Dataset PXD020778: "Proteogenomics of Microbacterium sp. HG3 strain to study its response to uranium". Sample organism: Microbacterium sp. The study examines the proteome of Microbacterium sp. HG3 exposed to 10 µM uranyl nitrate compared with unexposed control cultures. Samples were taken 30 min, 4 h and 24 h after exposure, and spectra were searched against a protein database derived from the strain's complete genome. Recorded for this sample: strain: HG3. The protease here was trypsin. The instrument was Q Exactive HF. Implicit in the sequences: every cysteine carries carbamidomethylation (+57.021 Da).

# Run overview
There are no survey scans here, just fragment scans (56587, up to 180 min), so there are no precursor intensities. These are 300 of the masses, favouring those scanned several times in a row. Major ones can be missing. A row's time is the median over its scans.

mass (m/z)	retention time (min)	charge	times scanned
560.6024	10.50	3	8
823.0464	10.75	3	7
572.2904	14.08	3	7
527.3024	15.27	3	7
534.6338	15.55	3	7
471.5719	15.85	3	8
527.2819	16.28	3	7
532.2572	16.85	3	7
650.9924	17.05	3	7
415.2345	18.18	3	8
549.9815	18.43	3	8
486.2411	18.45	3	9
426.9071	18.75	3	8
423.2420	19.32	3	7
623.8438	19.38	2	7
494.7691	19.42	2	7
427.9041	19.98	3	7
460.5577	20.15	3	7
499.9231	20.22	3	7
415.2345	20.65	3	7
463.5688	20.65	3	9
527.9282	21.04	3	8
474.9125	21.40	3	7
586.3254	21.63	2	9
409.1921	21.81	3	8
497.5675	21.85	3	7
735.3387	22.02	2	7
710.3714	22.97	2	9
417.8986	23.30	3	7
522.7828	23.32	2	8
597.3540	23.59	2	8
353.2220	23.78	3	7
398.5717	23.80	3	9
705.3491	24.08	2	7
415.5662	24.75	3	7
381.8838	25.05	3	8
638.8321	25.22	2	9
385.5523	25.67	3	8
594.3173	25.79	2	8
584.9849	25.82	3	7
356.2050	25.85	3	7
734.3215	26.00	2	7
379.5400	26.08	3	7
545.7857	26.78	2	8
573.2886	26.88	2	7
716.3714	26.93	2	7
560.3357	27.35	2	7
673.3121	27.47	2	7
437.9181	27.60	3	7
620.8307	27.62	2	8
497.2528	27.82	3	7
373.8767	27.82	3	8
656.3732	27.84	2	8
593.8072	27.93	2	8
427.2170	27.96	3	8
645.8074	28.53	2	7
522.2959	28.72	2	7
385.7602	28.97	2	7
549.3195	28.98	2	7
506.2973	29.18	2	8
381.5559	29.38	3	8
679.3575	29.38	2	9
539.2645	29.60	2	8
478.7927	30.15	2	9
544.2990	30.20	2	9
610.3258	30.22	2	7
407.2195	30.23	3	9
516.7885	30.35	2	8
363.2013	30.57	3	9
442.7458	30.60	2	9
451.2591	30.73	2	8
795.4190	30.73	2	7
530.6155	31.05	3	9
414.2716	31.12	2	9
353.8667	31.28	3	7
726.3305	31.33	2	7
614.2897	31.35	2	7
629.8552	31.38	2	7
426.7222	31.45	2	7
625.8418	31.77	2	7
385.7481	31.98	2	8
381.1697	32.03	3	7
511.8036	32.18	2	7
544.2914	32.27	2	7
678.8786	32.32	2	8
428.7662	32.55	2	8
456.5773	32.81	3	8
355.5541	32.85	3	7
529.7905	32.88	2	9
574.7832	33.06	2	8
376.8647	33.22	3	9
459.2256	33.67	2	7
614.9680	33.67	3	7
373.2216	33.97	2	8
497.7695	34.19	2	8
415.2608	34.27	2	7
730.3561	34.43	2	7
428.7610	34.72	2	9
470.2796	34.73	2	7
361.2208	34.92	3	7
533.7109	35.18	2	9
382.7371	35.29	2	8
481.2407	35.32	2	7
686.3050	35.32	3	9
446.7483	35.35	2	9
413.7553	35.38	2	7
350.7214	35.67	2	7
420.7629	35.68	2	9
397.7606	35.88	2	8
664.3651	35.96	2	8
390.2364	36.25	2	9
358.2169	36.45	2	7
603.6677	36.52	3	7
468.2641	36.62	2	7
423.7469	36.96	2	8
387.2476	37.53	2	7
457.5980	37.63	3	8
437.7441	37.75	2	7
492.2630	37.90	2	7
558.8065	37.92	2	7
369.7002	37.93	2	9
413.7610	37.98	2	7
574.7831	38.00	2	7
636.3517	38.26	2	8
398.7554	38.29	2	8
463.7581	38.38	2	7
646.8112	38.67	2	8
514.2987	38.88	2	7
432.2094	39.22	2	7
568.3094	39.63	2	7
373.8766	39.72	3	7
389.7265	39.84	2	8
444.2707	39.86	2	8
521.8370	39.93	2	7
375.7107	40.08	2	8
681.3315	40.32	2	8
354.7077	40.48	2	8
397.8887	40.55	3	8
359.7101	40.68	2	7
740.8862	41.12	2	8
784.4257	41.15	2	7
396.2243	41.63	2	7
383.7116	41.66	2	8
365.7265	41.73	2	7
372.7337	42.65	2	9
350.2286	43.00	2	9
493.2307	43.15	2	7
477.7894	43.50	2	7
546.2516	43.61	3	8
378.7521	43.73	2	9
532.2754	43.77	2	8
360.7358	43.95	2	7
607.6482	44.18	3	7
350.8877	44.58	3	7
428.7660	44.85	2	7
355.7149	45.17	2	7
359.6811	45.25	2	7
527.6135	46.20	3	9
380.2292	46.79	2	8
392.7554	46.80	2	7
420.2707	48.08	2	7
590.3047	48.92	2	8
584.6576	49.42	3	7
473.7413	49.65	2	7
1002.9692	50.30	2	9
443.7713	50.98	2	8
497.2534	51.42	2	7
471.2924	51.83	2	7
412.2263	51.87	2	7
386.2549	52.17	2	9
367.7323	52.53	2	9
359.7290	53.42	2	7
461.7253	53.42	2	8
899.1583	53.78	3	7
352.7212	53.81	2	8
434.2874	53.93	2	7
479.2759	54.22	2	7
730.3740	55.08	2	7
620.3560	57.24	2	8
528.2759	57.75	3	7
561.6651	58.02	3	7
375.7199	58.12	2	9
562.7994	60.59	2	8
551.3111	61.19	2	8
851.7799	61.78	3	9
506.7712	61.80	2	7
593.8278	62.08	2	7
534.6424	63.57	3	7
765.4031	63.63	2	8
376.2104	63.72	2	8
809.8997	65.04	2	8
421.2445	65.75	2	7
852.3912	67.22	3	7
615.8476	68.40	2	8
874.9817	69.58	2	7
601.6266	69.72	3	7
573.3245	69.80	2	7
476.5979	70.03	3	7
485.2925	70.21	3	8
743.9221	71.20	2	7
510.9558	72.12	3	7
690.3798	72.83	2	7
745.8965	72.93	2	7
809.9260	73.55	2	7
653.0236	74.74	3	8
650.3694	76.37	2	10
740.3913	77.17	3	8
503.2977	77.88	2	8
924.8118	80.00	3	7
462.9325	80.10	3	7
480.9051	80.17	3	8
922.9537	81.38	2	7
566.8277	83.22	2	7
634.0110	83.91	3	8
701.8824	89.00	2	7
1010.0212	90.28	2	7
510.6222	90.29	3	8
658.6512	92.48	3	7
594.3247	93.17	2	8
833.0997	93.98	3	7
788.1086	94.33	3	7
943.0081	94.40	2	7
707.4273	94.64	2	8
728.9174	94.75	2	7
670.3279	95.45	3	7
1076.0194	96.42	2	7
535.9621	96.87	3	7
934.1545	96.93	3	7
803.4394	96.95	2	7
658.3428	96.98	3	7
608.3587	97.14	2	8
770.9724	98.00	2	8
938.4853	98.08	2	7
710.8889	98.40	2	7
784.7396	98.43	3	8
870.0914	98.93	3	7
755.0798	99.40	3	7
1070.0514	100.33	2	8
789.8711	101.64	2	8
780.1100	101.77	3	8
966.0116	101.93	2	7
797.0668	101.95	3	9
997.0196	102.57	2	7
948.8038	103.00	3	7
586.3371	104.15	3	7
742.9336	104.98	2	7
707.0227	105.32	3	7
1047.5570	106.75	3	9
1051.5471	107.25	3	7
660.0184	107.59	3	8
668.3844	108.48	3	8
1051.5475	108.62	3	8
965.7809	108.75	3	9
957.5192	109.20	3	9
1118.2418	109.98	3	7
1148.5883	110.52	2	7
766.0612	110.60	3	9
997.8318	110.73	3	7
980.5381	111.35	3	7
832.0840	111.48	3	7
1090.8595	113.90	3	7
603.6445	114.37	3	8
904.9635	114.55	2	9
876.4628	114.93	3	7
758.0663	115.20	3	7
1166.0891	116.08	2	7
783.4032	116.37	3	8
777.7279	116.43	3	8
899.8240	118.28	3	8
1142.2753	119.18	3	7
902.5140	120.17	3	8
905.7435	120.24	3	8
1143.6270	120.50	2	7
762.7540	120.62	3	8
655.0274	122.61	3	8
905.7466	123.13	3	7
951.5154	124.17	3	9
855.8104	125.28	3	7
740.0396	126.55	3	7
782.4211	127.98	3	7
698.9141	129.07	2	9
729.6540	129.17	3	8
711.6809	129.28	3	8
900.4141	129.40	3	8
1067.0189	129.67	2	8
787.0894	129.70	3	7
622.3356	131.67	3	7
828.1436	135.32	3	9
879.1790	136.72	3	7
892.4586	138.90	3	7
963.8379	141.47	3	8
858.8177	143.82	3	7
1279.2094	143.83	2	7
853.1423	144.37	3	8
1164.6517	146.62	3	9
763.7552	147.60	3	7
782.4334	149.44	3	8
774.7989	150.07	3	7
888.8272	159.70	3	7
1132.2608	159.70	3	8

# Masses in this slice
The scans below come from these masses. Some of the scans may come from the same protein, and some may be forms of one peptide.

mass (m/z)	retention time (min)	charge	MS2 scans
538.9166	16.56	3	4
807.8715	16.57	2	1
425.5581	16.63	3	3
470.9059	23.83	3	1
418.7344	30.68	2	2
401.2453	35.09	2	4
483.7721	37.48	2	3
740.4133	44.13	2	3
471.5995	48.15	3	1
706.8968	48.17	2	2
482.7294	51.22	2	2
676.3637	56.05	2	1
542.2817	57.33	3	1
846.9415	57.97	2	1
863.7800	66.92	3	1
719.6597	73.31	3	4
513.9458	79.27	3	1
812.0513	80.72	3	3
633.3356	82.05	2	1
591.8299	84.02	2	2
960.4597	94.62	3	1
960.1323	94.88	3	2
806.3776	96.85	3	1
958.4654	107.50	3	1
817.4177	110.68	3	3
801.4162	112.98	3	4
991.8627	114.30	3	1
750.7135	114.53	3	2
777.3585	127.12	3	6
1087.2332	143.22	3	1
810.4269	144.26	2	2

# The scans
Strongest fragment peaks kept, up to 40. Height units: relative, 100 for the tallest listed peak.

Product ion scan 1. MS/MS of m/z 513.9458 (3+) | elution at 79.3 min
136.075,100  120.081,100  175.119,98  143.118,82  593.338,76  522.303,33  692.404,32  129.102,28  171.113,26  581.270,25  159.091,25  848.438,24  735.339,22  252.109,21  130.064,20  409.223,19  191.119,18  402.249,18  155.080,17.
Peptide matches:
#1 HNTEVPGIVALFSR (confidence 80%)
#2 HNTEVPGLVALFSR (confidence 20%)
The sequence fits with Ile and with Leu.
Identified fragments (first sequence): 120.081 imm F; 143.118 internal GI-CO; 155.080 internal PG; 171.113 internal GI; 175.119 y1; 252.109 b2; 409.223 y3; 522.303 y4; 581.270 b5; 593.338 y5; 692.404 y6; 735.339 b7; 848.438 b8

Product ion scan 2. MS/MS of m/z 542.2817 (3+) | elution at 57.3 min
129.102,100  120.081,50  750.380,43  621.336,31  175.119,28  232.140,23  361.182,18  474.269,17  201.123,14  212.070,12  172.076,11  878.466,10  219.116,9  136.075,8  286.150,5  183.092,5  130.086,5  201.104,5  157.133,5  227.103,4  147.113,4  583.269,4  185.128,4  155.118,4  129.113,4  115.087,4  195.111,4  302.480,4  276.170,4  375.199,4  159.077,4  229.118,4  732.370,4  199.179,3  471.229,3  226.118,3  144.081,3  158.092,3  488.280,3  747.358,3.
Peptide matches:
#1 KDLENFKEFIEGR (confidence 99%)
Identified fragments: 120.081 imm F; 129.113 imm R; 158.092 y1-NH3; 175.119 y1; 201.123 internal DL-CO; 226.118 b2-H2O; 227.103 b2-NH3; 229.118 internal DL; 232.140 y2; 276.170 internal FK; 361.182 y3; 474.269 y4; 583.269 b5-NH3; 621.336 y5; 732.370 y6-H2O; 747.358 b6; 750.380 y6; 878.466 y7

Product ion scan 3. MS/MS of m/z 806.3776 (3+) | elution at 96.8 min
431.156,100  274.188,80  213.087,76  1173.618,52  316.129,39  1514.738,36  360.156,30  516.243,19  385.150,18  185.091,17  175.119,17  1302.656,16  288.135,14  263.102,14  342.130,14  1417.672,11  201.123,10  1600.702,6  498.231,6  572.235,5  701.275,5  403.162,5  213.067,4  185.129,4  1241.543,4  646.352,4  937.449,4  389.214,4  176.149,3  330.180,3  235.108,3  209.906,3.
Peptide matches:
#1 (pyro)-QGFDIPDFPDEPTSLEEKDVR (confidence 99%)
Identified fragments: 175.119 y1; 185.091 internal PD-CO; 201.123 internal SL; 213.087 internal PD; 235.108 internal FD-CO; 263.102 internal FD; 274.188 y2; 288.135 a3; 316.129 b3; 342.130 internal PDE; 360.156 internal PDF; 389.214 y3; 403.162 a4; 431.156 b4; 572.235 internal PDFPD; 646.352 y5; 701.275 internal PDFPDE; 937.449 y16++; 1173.618 y10; 1302.656 y11; 1417.672 y12; 1514.738 y13

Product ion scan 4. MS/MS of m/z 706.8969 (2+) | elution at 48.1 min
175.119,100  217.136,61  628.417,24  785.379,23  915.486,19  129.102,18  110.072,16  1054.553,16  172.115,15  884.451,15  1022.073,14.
Peptide matches:
#1 LLDRGDDVVALAR (confidence 90%)
Identified fragments: 175.119 y1; 628.417 y6; 785.379 b7; 884.451 b8; 915.486 y9; 1054.553 b10

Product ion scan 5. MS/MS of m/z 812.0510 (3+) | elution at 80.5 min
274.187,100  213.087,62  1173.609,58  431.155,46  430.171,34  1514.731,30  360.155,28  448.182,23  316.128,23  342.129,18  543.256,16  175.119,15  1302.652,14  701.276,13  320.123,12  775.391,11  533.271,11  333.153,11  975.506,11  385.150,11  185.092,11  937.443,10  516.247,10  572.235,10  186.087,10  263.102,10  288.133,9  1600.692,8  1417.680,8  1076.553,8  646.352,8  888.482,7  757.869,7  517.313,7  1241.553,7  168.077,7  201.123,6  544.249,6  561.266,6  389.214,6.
Relative to scan 3, this peptide measures about 17.02 Da heavier. Recurring here: that scan's y2, y3, y5, y10, y11, y12, y13 and y16++. Moved by the same mass: scan 3's b3 to 333.153, b4 to 448.182.
Peptide matches:
#1 QGFDIPDFPDEPTSLEEKDVR (confidence 99%)
Identified fragments: 168.077 b2-H2O; 175.119 y1; 185.092 internal PD-CO; 186.087 b2; 201.123 internal SL; 213.087 internal PD; 263.102 internal FD; 274.187 y2; 316.128 b3-NH3; 320.123 internal GFD; 333.153 b3; 342.129 internal PDE; 360.155 internal PDF; 389.214 y3; 430.171 b4-H2O; 431.155 b4-NH3; 448.182 b4; 517.313 y4; 533.271 a5; 543.256 b5-H2O; 561.266 b5; 572.235 internal PDFPD; 646.352 y5; 701.276 internal PDFPDE; 757.869 y13++; 775.391 y6; 888.482 y7; 937.443 y16++; 975.506 y8; 1076.553 y9; 1173.609 y10; 1302.652 y11; 1417.680 y12; 1514.731 y13

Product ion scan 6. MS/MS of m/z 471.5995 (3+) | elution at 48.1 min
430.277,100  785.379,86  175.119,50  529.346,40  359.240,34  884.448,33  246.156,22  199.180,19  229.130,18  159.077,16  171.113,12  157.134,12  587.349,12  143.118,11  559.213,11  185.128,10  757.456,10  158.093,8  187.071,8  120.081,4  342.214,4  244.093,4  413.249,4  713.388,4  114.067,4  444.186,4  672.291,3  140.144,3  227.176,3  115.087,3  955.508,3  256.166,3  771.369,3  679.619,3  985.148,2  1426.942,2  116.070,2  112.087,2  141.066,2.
Same neutral mass as scan 4, in a different charge state and at about the same time. Shared peaks include scan 4's b7, b8 and y1.
Peptide matches:
#1 LLDRGDDVVALAR (confidence 99%)
Identified fragments: 112.087 imm R-NH3; 143.118 internal VA-CO; 157.134 internal AL-CO; 158.093 y1-NH3; 171.113 internal VA; 175.119 y1; 185.128 internal AL; 199.180 a2; 227.176 b2; 229.130 y2-NH3; 246.156 y2; 256.166 internal ALA; 342.214 y3-NH3; 359.240 y3; 413.249 y4-NH3; 430.277 y4; 444.186 internal DRGD; 529.346 y5; 785.379 b7; 884.448 b8

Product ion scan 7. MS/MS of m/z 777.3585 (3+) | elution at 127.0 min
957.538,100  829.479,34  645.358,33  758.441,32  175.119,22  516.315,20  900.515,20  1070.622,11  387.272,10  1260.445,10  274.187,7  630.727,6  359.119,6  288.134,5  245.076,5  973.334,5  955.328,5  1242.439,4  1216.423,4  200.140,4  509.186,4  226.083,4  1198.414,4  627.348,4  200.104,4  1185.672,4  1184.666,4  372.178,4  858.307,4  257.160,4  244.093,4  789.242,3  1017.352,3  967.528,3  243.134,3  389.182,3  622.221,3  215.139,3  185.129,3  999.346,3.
Peptide matches: none found

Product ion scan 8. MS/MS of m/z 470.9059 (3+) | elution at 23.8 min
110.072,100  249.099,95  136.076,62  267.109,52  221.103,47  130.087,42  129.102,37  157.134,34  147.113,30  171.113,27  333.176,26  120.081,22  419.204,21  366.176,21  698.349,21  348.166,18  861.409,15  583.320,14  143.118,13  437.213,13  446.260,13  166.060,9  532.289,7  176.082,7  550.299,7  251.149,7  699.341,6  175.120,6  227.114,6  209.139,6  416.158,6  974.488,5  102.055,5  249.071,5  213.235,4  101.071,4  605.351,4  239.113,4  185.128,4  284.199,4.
Peptide matches:
#1 EHVALYDHIGEK (confidence 99%)
Identified fragments: 102.055 a1; 110.072 imm H; 129.102 y1-H2O; 130.087 y1-NH3; 136.076 imm Y; 143.118 internal VA-CO; 147.113 y1; 157.134 internal AL-CO; 171.113 internal VA; 185.128 internal AL; 239.113 a2; 249.099 b2-H2O; 251.149 internal HI; 267.109 b2; 284.199 internal VAL; 333.176 y3; 348.166 b3-H2O; 366.176 b3; 416.158 internal YDH; 419.204 b4-H2O; 437.213 b4; 446.260 y4; 532.289 b5-H2O; 550.299 b5; 583.320 y5; 698.349 y6; 861.409 y7; 974.488 y8

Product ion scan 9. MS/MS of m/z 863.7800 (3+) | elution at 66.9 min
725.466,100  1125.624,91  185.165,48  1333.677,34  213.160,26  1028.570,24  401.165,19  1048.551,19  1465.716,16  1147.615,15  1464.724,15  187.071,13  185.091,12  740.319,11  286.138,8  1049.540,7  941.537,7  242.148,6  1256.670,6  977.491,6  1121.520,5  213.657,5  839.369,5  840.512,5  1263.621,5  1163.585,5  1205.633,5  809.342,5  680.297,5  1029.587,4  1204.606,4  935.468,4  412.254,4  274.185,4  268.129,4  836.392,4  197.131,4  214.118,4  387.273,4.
Peptide matches:
#1 VIAQIEGHEAVGEMPSTDPQLIVR (confidence 99%)
Identified fragments: 185.091 internal PS; 185.165 a2; 187.071 internal EG; 213.160 b2; 242.148 internal QI; 268.129 internal VGE-H2O; 274.185 y2; 286.138 internal VGE; 387.273 y3; 401.165 internal PSTD; 412.254 b4; 725.466 y6; 941.537 y8; 977.491 b9; 1028.570 y9; 1048.551 b10; 1125.624 y10; 1147.615 b11; 1256.670 y11; 1333.677 b13; 1464.724 b14; 1465.716 b14 isotope

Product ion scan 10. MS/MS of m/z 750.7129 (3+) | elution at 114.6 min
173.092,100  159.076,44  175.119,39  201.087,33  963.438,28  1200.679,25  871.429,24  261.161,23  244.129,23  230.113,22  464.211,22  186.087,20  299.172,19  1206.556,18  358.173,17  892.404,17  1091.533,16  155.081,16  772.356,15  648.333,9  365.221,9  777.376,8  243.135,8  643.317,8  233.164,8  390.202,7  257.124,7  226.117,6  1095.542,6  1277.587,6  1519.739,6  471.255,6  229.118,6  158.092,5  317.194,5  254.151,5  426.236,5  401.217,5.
Peptide matches:
#1 TAANLFIELADKADEALSSDR (confidence 99%)
Identified fragments: 155.081 b2-H2O; 158.092 y1-NH3; 173.092 b2; 175.119 y1; 186.087 internal AN; 201.087 internal EA; 226.117 b3-H2O; 233.164 internal LF-CO; 243.135 internal IE; 244.129 b3; 257.124 internal AAN; 261.161 internal LF; 299.172 internal ANL; 358.173 b4; 390.202 internal FIE; 464.211 y4; 471.255 b5; 648.333 y6; 777.376 y7; 892.404 y8; 963.438 y9; 1091.533 y10; 1206.556 y11; 1519.739 y14

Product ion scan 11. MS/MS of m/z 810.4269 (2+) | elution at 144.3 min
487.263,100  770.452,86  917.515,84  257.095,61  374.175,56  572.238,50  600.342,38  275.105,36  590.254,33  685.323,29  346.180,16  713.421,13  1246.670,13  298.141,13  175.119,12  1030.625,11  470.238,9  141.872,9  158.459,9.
Peptide matches:
#1 (ac)-TMVDTLFGLIPAGSR (confidence 99%)
Identified fragments: 175.119 y1; 257.095 b2-H2O; 275.105 b2; 346.180 a3; 374.175 b3; 470.238 y5-NH3; 487.263 y5; 572.238 b5-H2O; 590.254 b5; 600.342 y6; 685.323 b6-H2O; 713.421 y7; 770.452 y8; 917.515 y9; 1030.625 y10; 1246.670 y12

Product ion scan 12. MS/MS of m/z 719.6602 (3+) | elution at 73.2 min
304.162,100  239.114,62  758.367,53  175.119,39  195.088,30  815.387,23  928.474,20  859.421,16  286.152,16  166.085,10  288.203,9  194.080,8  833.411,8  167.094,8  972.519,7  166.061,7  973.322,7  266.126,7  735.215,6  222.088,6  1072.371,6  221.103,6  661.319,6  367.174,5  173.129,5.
Peptide matches: not identified

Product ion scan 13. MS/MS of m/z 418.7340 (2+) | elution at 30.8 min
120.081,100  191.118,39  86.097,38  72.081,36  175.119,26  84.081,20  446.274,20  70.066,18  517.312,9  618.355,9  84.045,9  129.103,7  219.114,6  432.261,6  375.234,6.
Peptide matches:
#1 AFTAALSR (confidence 99%)
Identified fragments: 86.097 imm L/I; 120.081 imm F; 175.119 y1; 191.118 a2; 219.114 b2; 375.234 y3; 446.274 y4; 517.312 y5; 618.355 y6

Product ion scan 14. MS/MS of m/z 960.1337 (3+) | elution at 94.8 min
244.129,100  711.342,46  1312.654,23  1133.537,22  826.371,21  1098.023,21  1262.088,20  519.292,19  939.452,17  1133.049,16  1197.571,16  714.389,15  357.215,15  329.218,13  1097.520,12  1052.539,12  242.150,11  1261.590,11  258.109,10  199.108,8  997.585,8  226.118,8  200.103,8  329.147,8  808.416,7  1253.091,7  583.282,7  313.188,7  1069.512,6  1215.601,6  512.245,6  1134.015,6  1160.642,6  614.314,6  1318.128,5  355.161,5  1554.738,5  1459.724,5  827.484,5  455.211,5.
Peptide matches:
#1 TAALQEAGGWYDRFPYLIDQASYSR (confidence 99%)
Identified fragments: 200.103 internal QA; 226.118 b3-H2O; 242.150 internal LQ; 244.129 b3; 258.109 internal QE; 313.188 internal ALQ; 329.147 internal QEA; 329.218 a4; 357.215 b4; 512.245 y4; 583.282 y5; 614.314 b6; 711.342 y6; 808.416 y13++; 826.371 y7; 939.452 y8; 1052.539 y9; 1097.520 y18++; 1098.023 y18++ isotope; 1133.049 y19++; 1197.571 y20++; 1215.601 y10; 1253.091 y21-NH3++; 1261.590 y21++; 1262.088 y21++ isotope; 1312.654 y11; 1318.128 y22++; 1459.724 y12

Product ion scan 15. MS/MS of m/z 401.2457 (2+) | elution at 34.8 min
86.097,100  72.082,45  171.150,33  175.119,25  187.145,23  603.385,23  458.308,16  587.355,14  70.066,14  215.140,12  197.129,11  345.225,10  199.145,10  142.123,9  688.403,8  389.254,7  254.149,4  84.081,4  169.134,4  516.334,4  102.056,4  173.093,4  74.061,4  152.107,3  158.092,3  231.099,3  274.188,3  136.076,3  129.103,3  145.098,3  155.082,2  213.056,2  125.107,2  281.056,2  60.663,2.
Peptide matches:
#1 LTELGIR (confidence 90%)
Identified fragments: 74.061 imm T; 86.097 imm L/I; 102.056 imm E; 158.092 y1-NH3; 175.119 y1; 187.145 a2; 197.129 b2-H2O; 215.140 b2; 231.099 internal TE; 345.225 y3; 458.308 y4; 587.355 y5; 688.403 y6

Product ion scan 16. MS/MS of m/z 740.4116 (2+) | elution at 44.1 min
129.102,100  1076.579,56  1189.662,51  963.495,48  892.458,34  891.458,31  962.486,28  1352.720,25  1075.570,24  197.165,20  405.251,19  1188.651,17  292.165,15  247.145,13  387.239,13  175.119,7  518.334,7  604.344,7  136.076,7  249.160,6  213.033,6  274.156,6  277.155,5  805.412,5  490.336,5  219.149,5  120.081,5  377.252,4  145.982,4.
Peptide matches:
#1 KYILASAEQSLTR (confidence 85%)
#2 KYLLASAEQSLTR (confidence 10%)
The sequence fits with Ile and with Leu.
Identified fragments (first sequence): 136.076 imm Y; 175.119 y1; 274.156 b2-H2O; 292.165 b2; 377.252 a3; 387.239 b3-H2O; 405.251 b3; 490.336 a4; 518.334 b4; 604.344 y5; 891.458 y8; 892.458 y8 isotope; 962.486 y9; 1075.570 y10; 1188.651 y11

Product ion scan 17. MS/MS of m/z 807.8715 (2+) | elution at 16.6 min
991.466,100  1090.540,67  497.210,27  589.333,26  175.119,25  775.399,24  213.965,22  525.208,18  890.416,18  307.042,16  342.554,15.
Peptide matches:
#1 ADNSHVTDADLATER (confidence 90%)
Identified fragments: 175.119 y1; 497.210 a5; 525.208 b5; 589.333 y5; 775.399 y7; 890.416 y8; 991.466 y9; 1090.540 y10

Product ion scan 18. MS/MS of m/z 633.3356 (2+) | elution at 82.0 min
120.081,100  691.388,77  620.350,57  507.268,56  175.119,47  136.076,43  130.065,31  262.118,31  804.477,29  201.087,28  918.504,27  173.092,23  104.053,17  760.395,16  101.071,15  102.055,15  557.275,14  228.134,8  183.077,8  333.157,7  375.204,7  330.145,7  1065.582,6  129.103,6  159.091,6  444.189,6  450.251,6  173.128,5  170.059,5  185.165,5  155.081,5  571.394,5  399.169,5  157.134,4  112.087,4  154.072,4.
Peptide matches:
#1 EAFNLALGGFAR (confidence 99%)
Identified fragments: 102.055 a1; 112.087 imm R-NH3; 120.081 imm F; 173.092 a2; 175.119 y1; 183.077 b2-H2O; 201.087 b2; 228.134 internal NL; 262.118 internal FN; 330.145 b3-H2O; 333.157 internal AFN; 375.204 internal FNL; 444.189 b4-H2O; 450.251 y4; 507.268 y5; 557.275 b5-H2O; 620.350 y6; 691.388 y7; 804.477 y8; 918.504 y9; 1065.582 y10

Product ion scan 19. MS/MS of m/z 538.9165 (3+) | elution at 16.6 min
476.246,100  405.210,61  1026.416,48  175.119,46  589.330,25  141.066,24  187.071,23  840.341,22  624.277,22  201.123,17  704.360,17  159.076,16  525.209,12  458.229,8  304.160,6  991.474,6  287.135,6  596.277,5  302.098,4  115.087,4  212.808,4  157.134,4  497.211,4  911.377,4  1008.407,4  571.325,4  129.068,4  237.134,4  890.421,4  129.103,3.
Same neutral mass as scan 17, at another charge and at about the same time. Recurring here: scan 17's b5, y1, y5, y8 and y9.
Peptide matches:
#1 ADNSHVTDADLATER (confidence 99%)
Identified fragments: 159.076 a2; 175.119 y1; 187.071 b2; 201.123 internal VT; 237.134 internal HV; 287.135 y2-NH3; 302.098 internal DAD; 304.160 y2; 405.210 y3; 458.229 y4-H2O; 476.246 y4; 497.211 a5; 525.209 b5; 571.325 y5-H2O; 589.330 y5; 596.277 a6; 624.277 b6; 704.360 y6; 840.341 b8; 890.421 y8; 911.377 b9; 991.474 y9; 1008.407 b10-H2O; 1026.416 b10

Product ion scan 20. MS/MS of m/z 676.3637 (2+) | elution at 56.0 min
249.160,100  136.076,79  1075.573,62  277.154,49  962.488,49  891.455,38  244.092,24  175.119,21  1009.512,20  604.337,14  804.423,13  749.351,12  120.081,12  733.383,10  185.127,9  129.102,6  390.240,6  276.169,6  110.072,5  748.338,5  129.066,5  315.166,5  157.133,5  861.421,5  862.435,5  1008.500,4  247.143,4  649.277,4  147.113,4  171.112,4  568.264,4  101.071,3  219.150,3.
Relative to scan 16, this peptide measures about 128.10 Da lighter. Recurring here: scan 16's y1, y5, y8, y9 and y10. Shifted by that mass: scan 16's b3 to 277.154 (b2 here), b4 to 390.240 (b3 here).
Peptide matches:
#1 YILASAEQSLTR (confidence 85%)
#2 YLLASAEQSLTR (confidence 10%)
The sequence fits with Ile and with Leu.
Identified fragments (first sequence): 101.071 imm Q; 136.076 imm Y; 157.133 internal LA-CO; 175.119 y1; 185.127 internal LA; 249.160 a2; 276.169 y2; 277.154 b2; 390.240 b3; 604.337 y5; 733.383 y6; 804.423 y7; 891.455 y8; 962.488 y9; 1075.573 y10

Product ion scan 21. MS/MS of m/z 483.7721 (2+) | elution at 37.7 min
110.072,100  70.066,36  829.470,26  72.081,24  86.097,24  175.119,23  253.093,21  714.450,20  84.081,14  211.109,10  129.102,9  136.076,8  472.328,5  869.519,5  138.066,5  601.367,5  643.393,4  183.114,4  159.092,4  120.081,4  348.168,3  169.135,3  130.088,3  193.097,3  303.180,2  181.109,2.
Peptide matches:
#1 HDLELALR (confidence 99%)
Identified fragments: 86.097 imm L/I; 110.072 imm H; 175.119 y1; 253.093 b2; 348.168 b3-H2O; 472.328 y4; 601.367 y5; 714.450 y6

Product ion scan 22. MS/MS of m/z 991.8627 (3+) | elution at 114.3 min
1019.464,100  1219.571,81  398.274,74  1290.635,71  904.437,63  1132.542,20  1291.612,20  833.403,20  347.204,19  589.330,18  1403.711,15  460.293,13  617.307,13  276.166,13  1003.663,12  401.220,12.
Peptide matches:
#1 KVAVPFGVTDLAQTAALASLDAEDELATR via the M+1 peak (confidence 90%)
Identified fragments: 276.166 y2; 347.204 y3; 398.274 b4; 401.220 internal VPFG; 460.293 y4; 589.330 y5; 833.403 y7; 904.437 y8; 1019.464 y9; 1132.542 y10; 1219.571 y11; 1290.635 y12; 1403.711 y13

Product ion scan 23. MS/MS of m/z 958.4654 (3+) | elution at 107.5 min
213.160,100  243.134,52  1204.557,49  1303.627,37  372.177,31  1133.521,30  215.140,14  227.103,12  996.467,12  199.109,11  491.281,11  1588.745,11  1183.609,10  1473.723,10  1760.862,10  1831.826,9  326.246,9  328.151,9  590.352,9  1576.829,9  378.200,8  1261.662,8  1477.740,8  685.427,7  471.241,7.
Peptide matches:
#1 LVLEEPETMATADAVVAHFDELESTR (confidence 90%)
Identified fragments: 199.109 internal EP-CO; 213.160 b2; 215.140 internal LE-CO; 227.103 internal EP; 243.134 internal LE; 326.246 b3; 328.151 internal PET; 372.177 internal LEE; 471.241 internal VLEE; 996.467 y8; 1133.521 y9; 1204.557 y10; 1303.627 y11; 1473.723 y13; 1588.745 y14; 1760.862 y16

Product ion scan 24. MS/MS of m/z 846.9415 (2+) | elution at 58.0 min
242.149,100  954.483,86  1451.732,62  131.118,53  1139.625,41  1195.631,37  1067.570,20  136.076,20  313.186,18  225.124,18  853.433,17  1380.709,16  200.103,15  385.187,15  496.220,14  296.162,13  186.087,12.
Peptide matches:
#1 IQAGQQITTVDDLYK (confidence 90%)
Identified fragments: 136.076 imm Y; 186.087 internal GQ; 200.103 internal QA; 225.124 b2-NH3; 242.149 b2; 296.162 b3-NH3; 313.186 b3; 385.187 internal QAGQ; 853.433 y7; 954.483 y8; 1067.570 y9; 1195.631 y10; 1380.709 y12; 1451.732 y13

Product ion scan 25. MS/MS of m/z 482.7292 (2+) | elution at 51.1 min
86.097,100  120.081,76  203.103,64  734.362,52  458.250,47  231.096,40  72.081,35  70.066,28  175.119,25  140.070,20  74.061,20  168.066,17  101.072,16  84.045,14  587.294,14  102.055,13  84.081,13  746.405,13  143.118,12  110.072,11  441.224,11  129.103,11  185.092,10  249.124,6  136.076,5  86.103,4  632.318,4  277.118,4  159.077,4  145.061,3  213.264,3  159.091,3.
Peptide matches:
#1 TEFEPWR (confidence 99%)
Identified fragments: 70.066 imm P; 74.061 a1; 84.045 imm E-H2O; 102.055 imm E; 120.081 imm F; 159.091 imm W; 175.119 y1; 203.103 a2; 231.096 b2; 249.124 internal EF-CO; 277.118 internal EF; 441.224 y3-NH3; 458.250 y3; 587.294 y4; 734.362 y5

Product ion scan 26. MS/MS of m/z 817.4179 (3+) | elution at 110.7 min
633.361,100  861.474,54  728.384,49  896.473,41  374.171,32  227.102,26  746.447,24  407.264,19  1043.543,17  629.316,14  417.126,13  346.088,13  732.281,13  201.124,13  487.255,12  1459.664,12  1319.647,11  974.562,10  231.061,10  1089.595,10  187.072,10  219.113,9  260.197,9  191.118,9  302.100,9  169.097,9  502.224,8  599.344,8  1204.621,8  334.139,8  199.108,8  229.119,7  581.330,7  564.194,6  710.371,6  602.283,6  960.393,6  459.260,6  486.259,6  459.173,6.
Peptide matches:
#1 RPDELVAYLEAHIEQGPELDR (confidence 60%)
#2 none of these (confidence 40%)
Identified fragments: 629.316 y5; 710.371 b6

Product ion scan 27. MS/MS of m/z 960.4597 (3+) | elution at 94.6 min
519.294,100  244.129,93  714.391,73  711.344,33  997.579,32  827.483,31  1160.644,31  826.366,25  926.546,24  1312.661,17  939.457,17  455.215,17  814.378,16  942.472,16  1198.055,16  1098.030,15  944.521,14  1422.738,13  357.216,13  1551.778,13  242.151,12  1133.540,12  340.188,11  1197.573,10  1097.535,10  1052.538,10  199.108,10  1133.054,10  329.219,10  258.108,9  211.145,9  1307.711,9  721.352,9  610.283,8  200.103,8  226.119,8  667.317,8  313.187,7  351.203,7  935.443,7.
Peptide matches:
#1 TAALQ(deam)EAGGWYDRFPYLIDQASYSR (confidence 30%)
#2 none of these (confidence 70%)
Identified fragments: 226.119 b3-H2O; 244.129 b3; 258.108 internal EAG; 329.219 a4; 357.216 b4; 711.344 y6; 721.352 y12-H2O++; 826.366 y7; 939.457 y8; 1052.538 y9; 1097.535 y18++; 1098.030 y18++ isotope; 1133.054 y19++; 1197.573 y20++; 1312.661 y11

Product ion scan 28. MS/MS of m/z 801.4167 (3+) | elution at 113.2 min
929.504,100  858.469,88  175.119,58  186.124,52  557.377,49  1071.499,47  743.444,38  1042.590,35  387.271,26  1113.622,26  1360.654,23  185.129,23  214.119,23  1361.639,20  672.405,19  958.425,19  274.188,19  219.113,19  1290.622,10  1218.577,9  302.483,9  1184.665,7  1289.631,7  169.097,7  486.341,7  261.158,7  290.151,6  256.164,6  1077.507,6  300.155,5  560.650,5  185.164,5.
Peptide matches:
#1 NVDGTDREALFAALADADAVLVR (confidence 99%)
Identified fragments: 175.119 y1; 185.129 internal AL; 186.124 a2; 214.119 b2; 219.113 internal FA; 256.164 internal AAL; 274.188 y2; 290.151 internal FAA; 300.155 internal LAD; 387.271 y3; 486.341 y4; 557.377 y5; 672.405 y6; 743.444 y7; 858.469 y8; 929.504 y9; 958.425 b9; 1042.590 y10; 1071.499 b10; 1113.622 y11; 1184.665 y12; 1218.577 b11; 1360.654 b13

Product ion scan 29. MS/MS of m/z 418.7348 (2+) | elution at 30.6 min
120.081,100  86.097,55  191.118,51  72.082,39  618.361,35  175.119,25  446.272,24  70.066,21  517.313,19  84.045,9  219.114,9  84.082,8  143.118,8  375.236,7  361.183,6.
Same precursor as scan 13 and at about the same time. The peaks in common include scan 13's b2, y1, y3, y4, y5 and y6.
Peptide matches:
#1 AFTAALSR (confidence 99%)
Identified fragments: 86.097 imm L/I; 120.081 imm F; 175.119 y1; 191.118 a2; 219.114 b2; 375.236 y3; 446.272 y4; 517.313 y5; 618.361 y6

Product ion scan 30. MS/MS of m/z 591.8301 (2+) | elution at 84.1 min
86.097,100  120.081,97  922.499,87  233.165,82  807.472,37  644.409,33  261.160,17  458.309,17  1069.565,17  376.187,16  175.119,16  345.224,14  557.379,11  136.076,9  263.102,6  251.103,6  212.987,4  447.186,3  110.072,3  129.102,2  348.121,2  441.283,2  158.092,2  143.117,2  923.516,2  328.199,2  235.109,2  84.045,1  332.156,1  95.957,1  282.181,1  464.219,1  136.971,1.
Peptide matches:
#1 LFDYSVIGIR (confidence 99%)
Identified fragments: 86.097 imm L/I; 120.081 imm F; 136.076 imm Y; 158.092 y1-NH3; 175.119 y1; 233.165 a2; 235.109 internal FD-CO; 251.103 internal YS; 261.160 b2; 263.102 internal FD; 328.199 y3-NH3; 345.224 y3; 376.187 b3; 441.283 y4-NH3; 458.309 y4; 557.379 y5; 644.409 y6; 807.472 y7; 922.499 y8; 1069.565 y9

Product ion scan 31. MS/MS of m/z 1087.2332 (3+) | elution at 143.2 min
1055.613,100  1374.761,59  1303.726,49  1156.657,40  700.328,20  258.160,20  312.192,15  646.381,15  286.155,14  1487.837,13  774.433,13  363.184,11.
Peptide matches:
#1 WVEDGLTDTLEQSGLGAIAFTPLAQGLLTDK (confidence 90%)
Identified fragments: 258.160 a2; 286.155 b2; 312.192 internal TPL; 363.184 y3; 646.381 y6; 700.328 b6; 774.433 y7; 1055.613 y10; 1156.657 y11; 1303.726 y12; 1374.761 y13; 1487.837 y14

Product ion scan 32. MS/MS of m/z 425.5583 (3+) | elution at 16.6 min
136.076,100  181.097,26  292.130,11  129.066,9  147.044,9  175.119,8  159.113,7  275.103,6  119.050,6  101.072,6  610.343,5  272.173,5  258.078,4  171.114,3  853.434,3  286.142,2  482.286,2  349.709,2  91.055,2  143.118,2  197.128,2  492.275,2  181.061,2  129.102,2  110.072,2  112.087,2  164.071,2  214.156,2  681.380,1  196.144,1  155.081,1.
Peptide matches:
#1 YQLGDAGAARPR (confidence 90%)
Identified fragments: 101.072 imm Q; 112.087 imm R-NH3; 129.066 internal AG; 136.076 imm Y; 143.118 internal LG-CO; 171.114 internal LG; 175.119 y1; 272.173 y2; 275.103 b2-NH3; 286.142 internal LGD; 292.130 b2; 349.709 y7++; 482.286 y4-NH3; 492.275 y10++; 610.343 y6-NH3; 681.380 y7-NH3; 853.434 y9-NH3

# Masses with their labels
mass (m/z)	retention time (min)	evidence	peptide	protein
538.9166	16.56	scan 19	ADNSHVTDADLATER	Histidinol-phosphatase (A0AAJ5SGY7)
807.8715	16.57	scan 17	ADNSHVTDADLATER	Histidinol-phosphatase (A0AAJ5SGY7)
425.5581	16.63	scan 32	YQLGDAGAARPR	AAA family ATPase (A0ACD4B231)
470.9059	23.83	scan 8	EHVALYDHIGEK	AAA family ATPase (A0ACD4B231)
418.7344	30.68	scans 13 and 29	AFTAALSR	-
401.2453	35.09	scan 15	LTELGIR	-
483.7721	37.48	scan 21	HDLELALR	Histidinol-phosphatase (A0AAJ5SGY7)
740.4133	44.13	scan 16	KYILASAEQSLTR	mgrA
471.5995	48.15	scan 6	LLDRGDDVVALAR	-
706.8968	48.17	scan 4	LLDRGDDVVALAR	-
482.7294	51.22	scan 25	TEFEPWR	AAA family ATPase (A0ACD4B231)
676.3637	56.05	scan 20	YILASAEQSLTR	mgrA
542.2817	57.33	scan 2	KDLENFKEFIEGR	-
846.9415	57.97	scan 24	IQAGQQITTVDDLYK	AAA family ATPase (A0ACD4B231)
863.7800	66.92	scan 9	VIAQIEGHEAVGEMPSTDPQLIVR	-
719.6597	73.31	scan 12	unknown	-
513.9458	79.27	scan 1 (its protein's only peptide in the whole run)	HNTEVPGIVALFSR (I or L uncertain)	TetR/AcrR family transcriptional regulator (A0AAJ5VCG8) (rests on one peptide)
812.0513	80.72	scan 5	QGFDIPDFPDEPTSLEEKDVR	-
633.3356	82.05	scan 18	EAFNLALGGFAR	AAA family ATPase (A0ACD4B231)
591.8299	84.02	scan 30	LFDYSVIGIR	-
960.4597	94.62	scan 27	TAALQ(deam)EAGGWYDRFPYLIDQASYSR (only a guess)	-
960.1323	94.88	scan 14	TAALQEAGGWYDRFPYLIDQASYSR	-
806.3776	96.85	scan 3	(pyro)-QGFDIPDFPDEPTSLEEKDVR	-
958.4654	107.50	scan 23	LVLEEPETMATADAVVAHFDELESTR	AAA family ATPase (A0ACD4B231)
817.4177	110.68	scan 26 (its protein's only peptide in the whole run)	RPDELVAYLEAHIEQGPELDR (uncertain)	Allantoate amidohydrolase (A0A2T7WDL4), if the peptide is right (rests on one peptide)
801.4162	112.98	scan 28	NVDGTDREALFAALADADAVLVR	-
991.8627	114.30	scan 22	KVAVPFGVTDLAQTAALASLDAEDELATR via the M+1 peak	-
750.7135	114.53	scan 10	TAANLFIELADKADEALSSDR	-
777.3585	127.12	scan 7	unknown	-
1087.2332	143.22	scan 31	WVEDGLTDTLEQSGLGAIAFTPLAQGLLTDK	mgrA
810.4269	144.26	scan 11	(ac)-TMVDTLFGLIPAGSR	AAA family ATPase (A0ACD4B231)

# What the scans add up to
- Scans 8, 11, 18, 23, 24, 25 and 32: 7 peptides of AAA family ATPase (NMQ05_09970, A0ACD4B231, Microbacterium maritypicum). These scans cover residues 2-16, 227-241, 243-268, 501-519, 1003-1014 and 1033-1044 of its 1119 residues.
- Scans 16, 20 and 31: 3 peptides of L-glyceraldehyde 3-phosphate reductase (mgrA, A0AAJ5SLN0, Microbacterium maritypicum). These scans cover residues 129-141 and 217-247 of its 355 residues.
- Scans 17, 19 and 21: 2 peptides of Histidinol-phosphatase (PWF71_09480, A0AAJ5SGY7, Microbacterium maritypicum). These scans cover residues 12-19 and 43-57 of its 265 residues.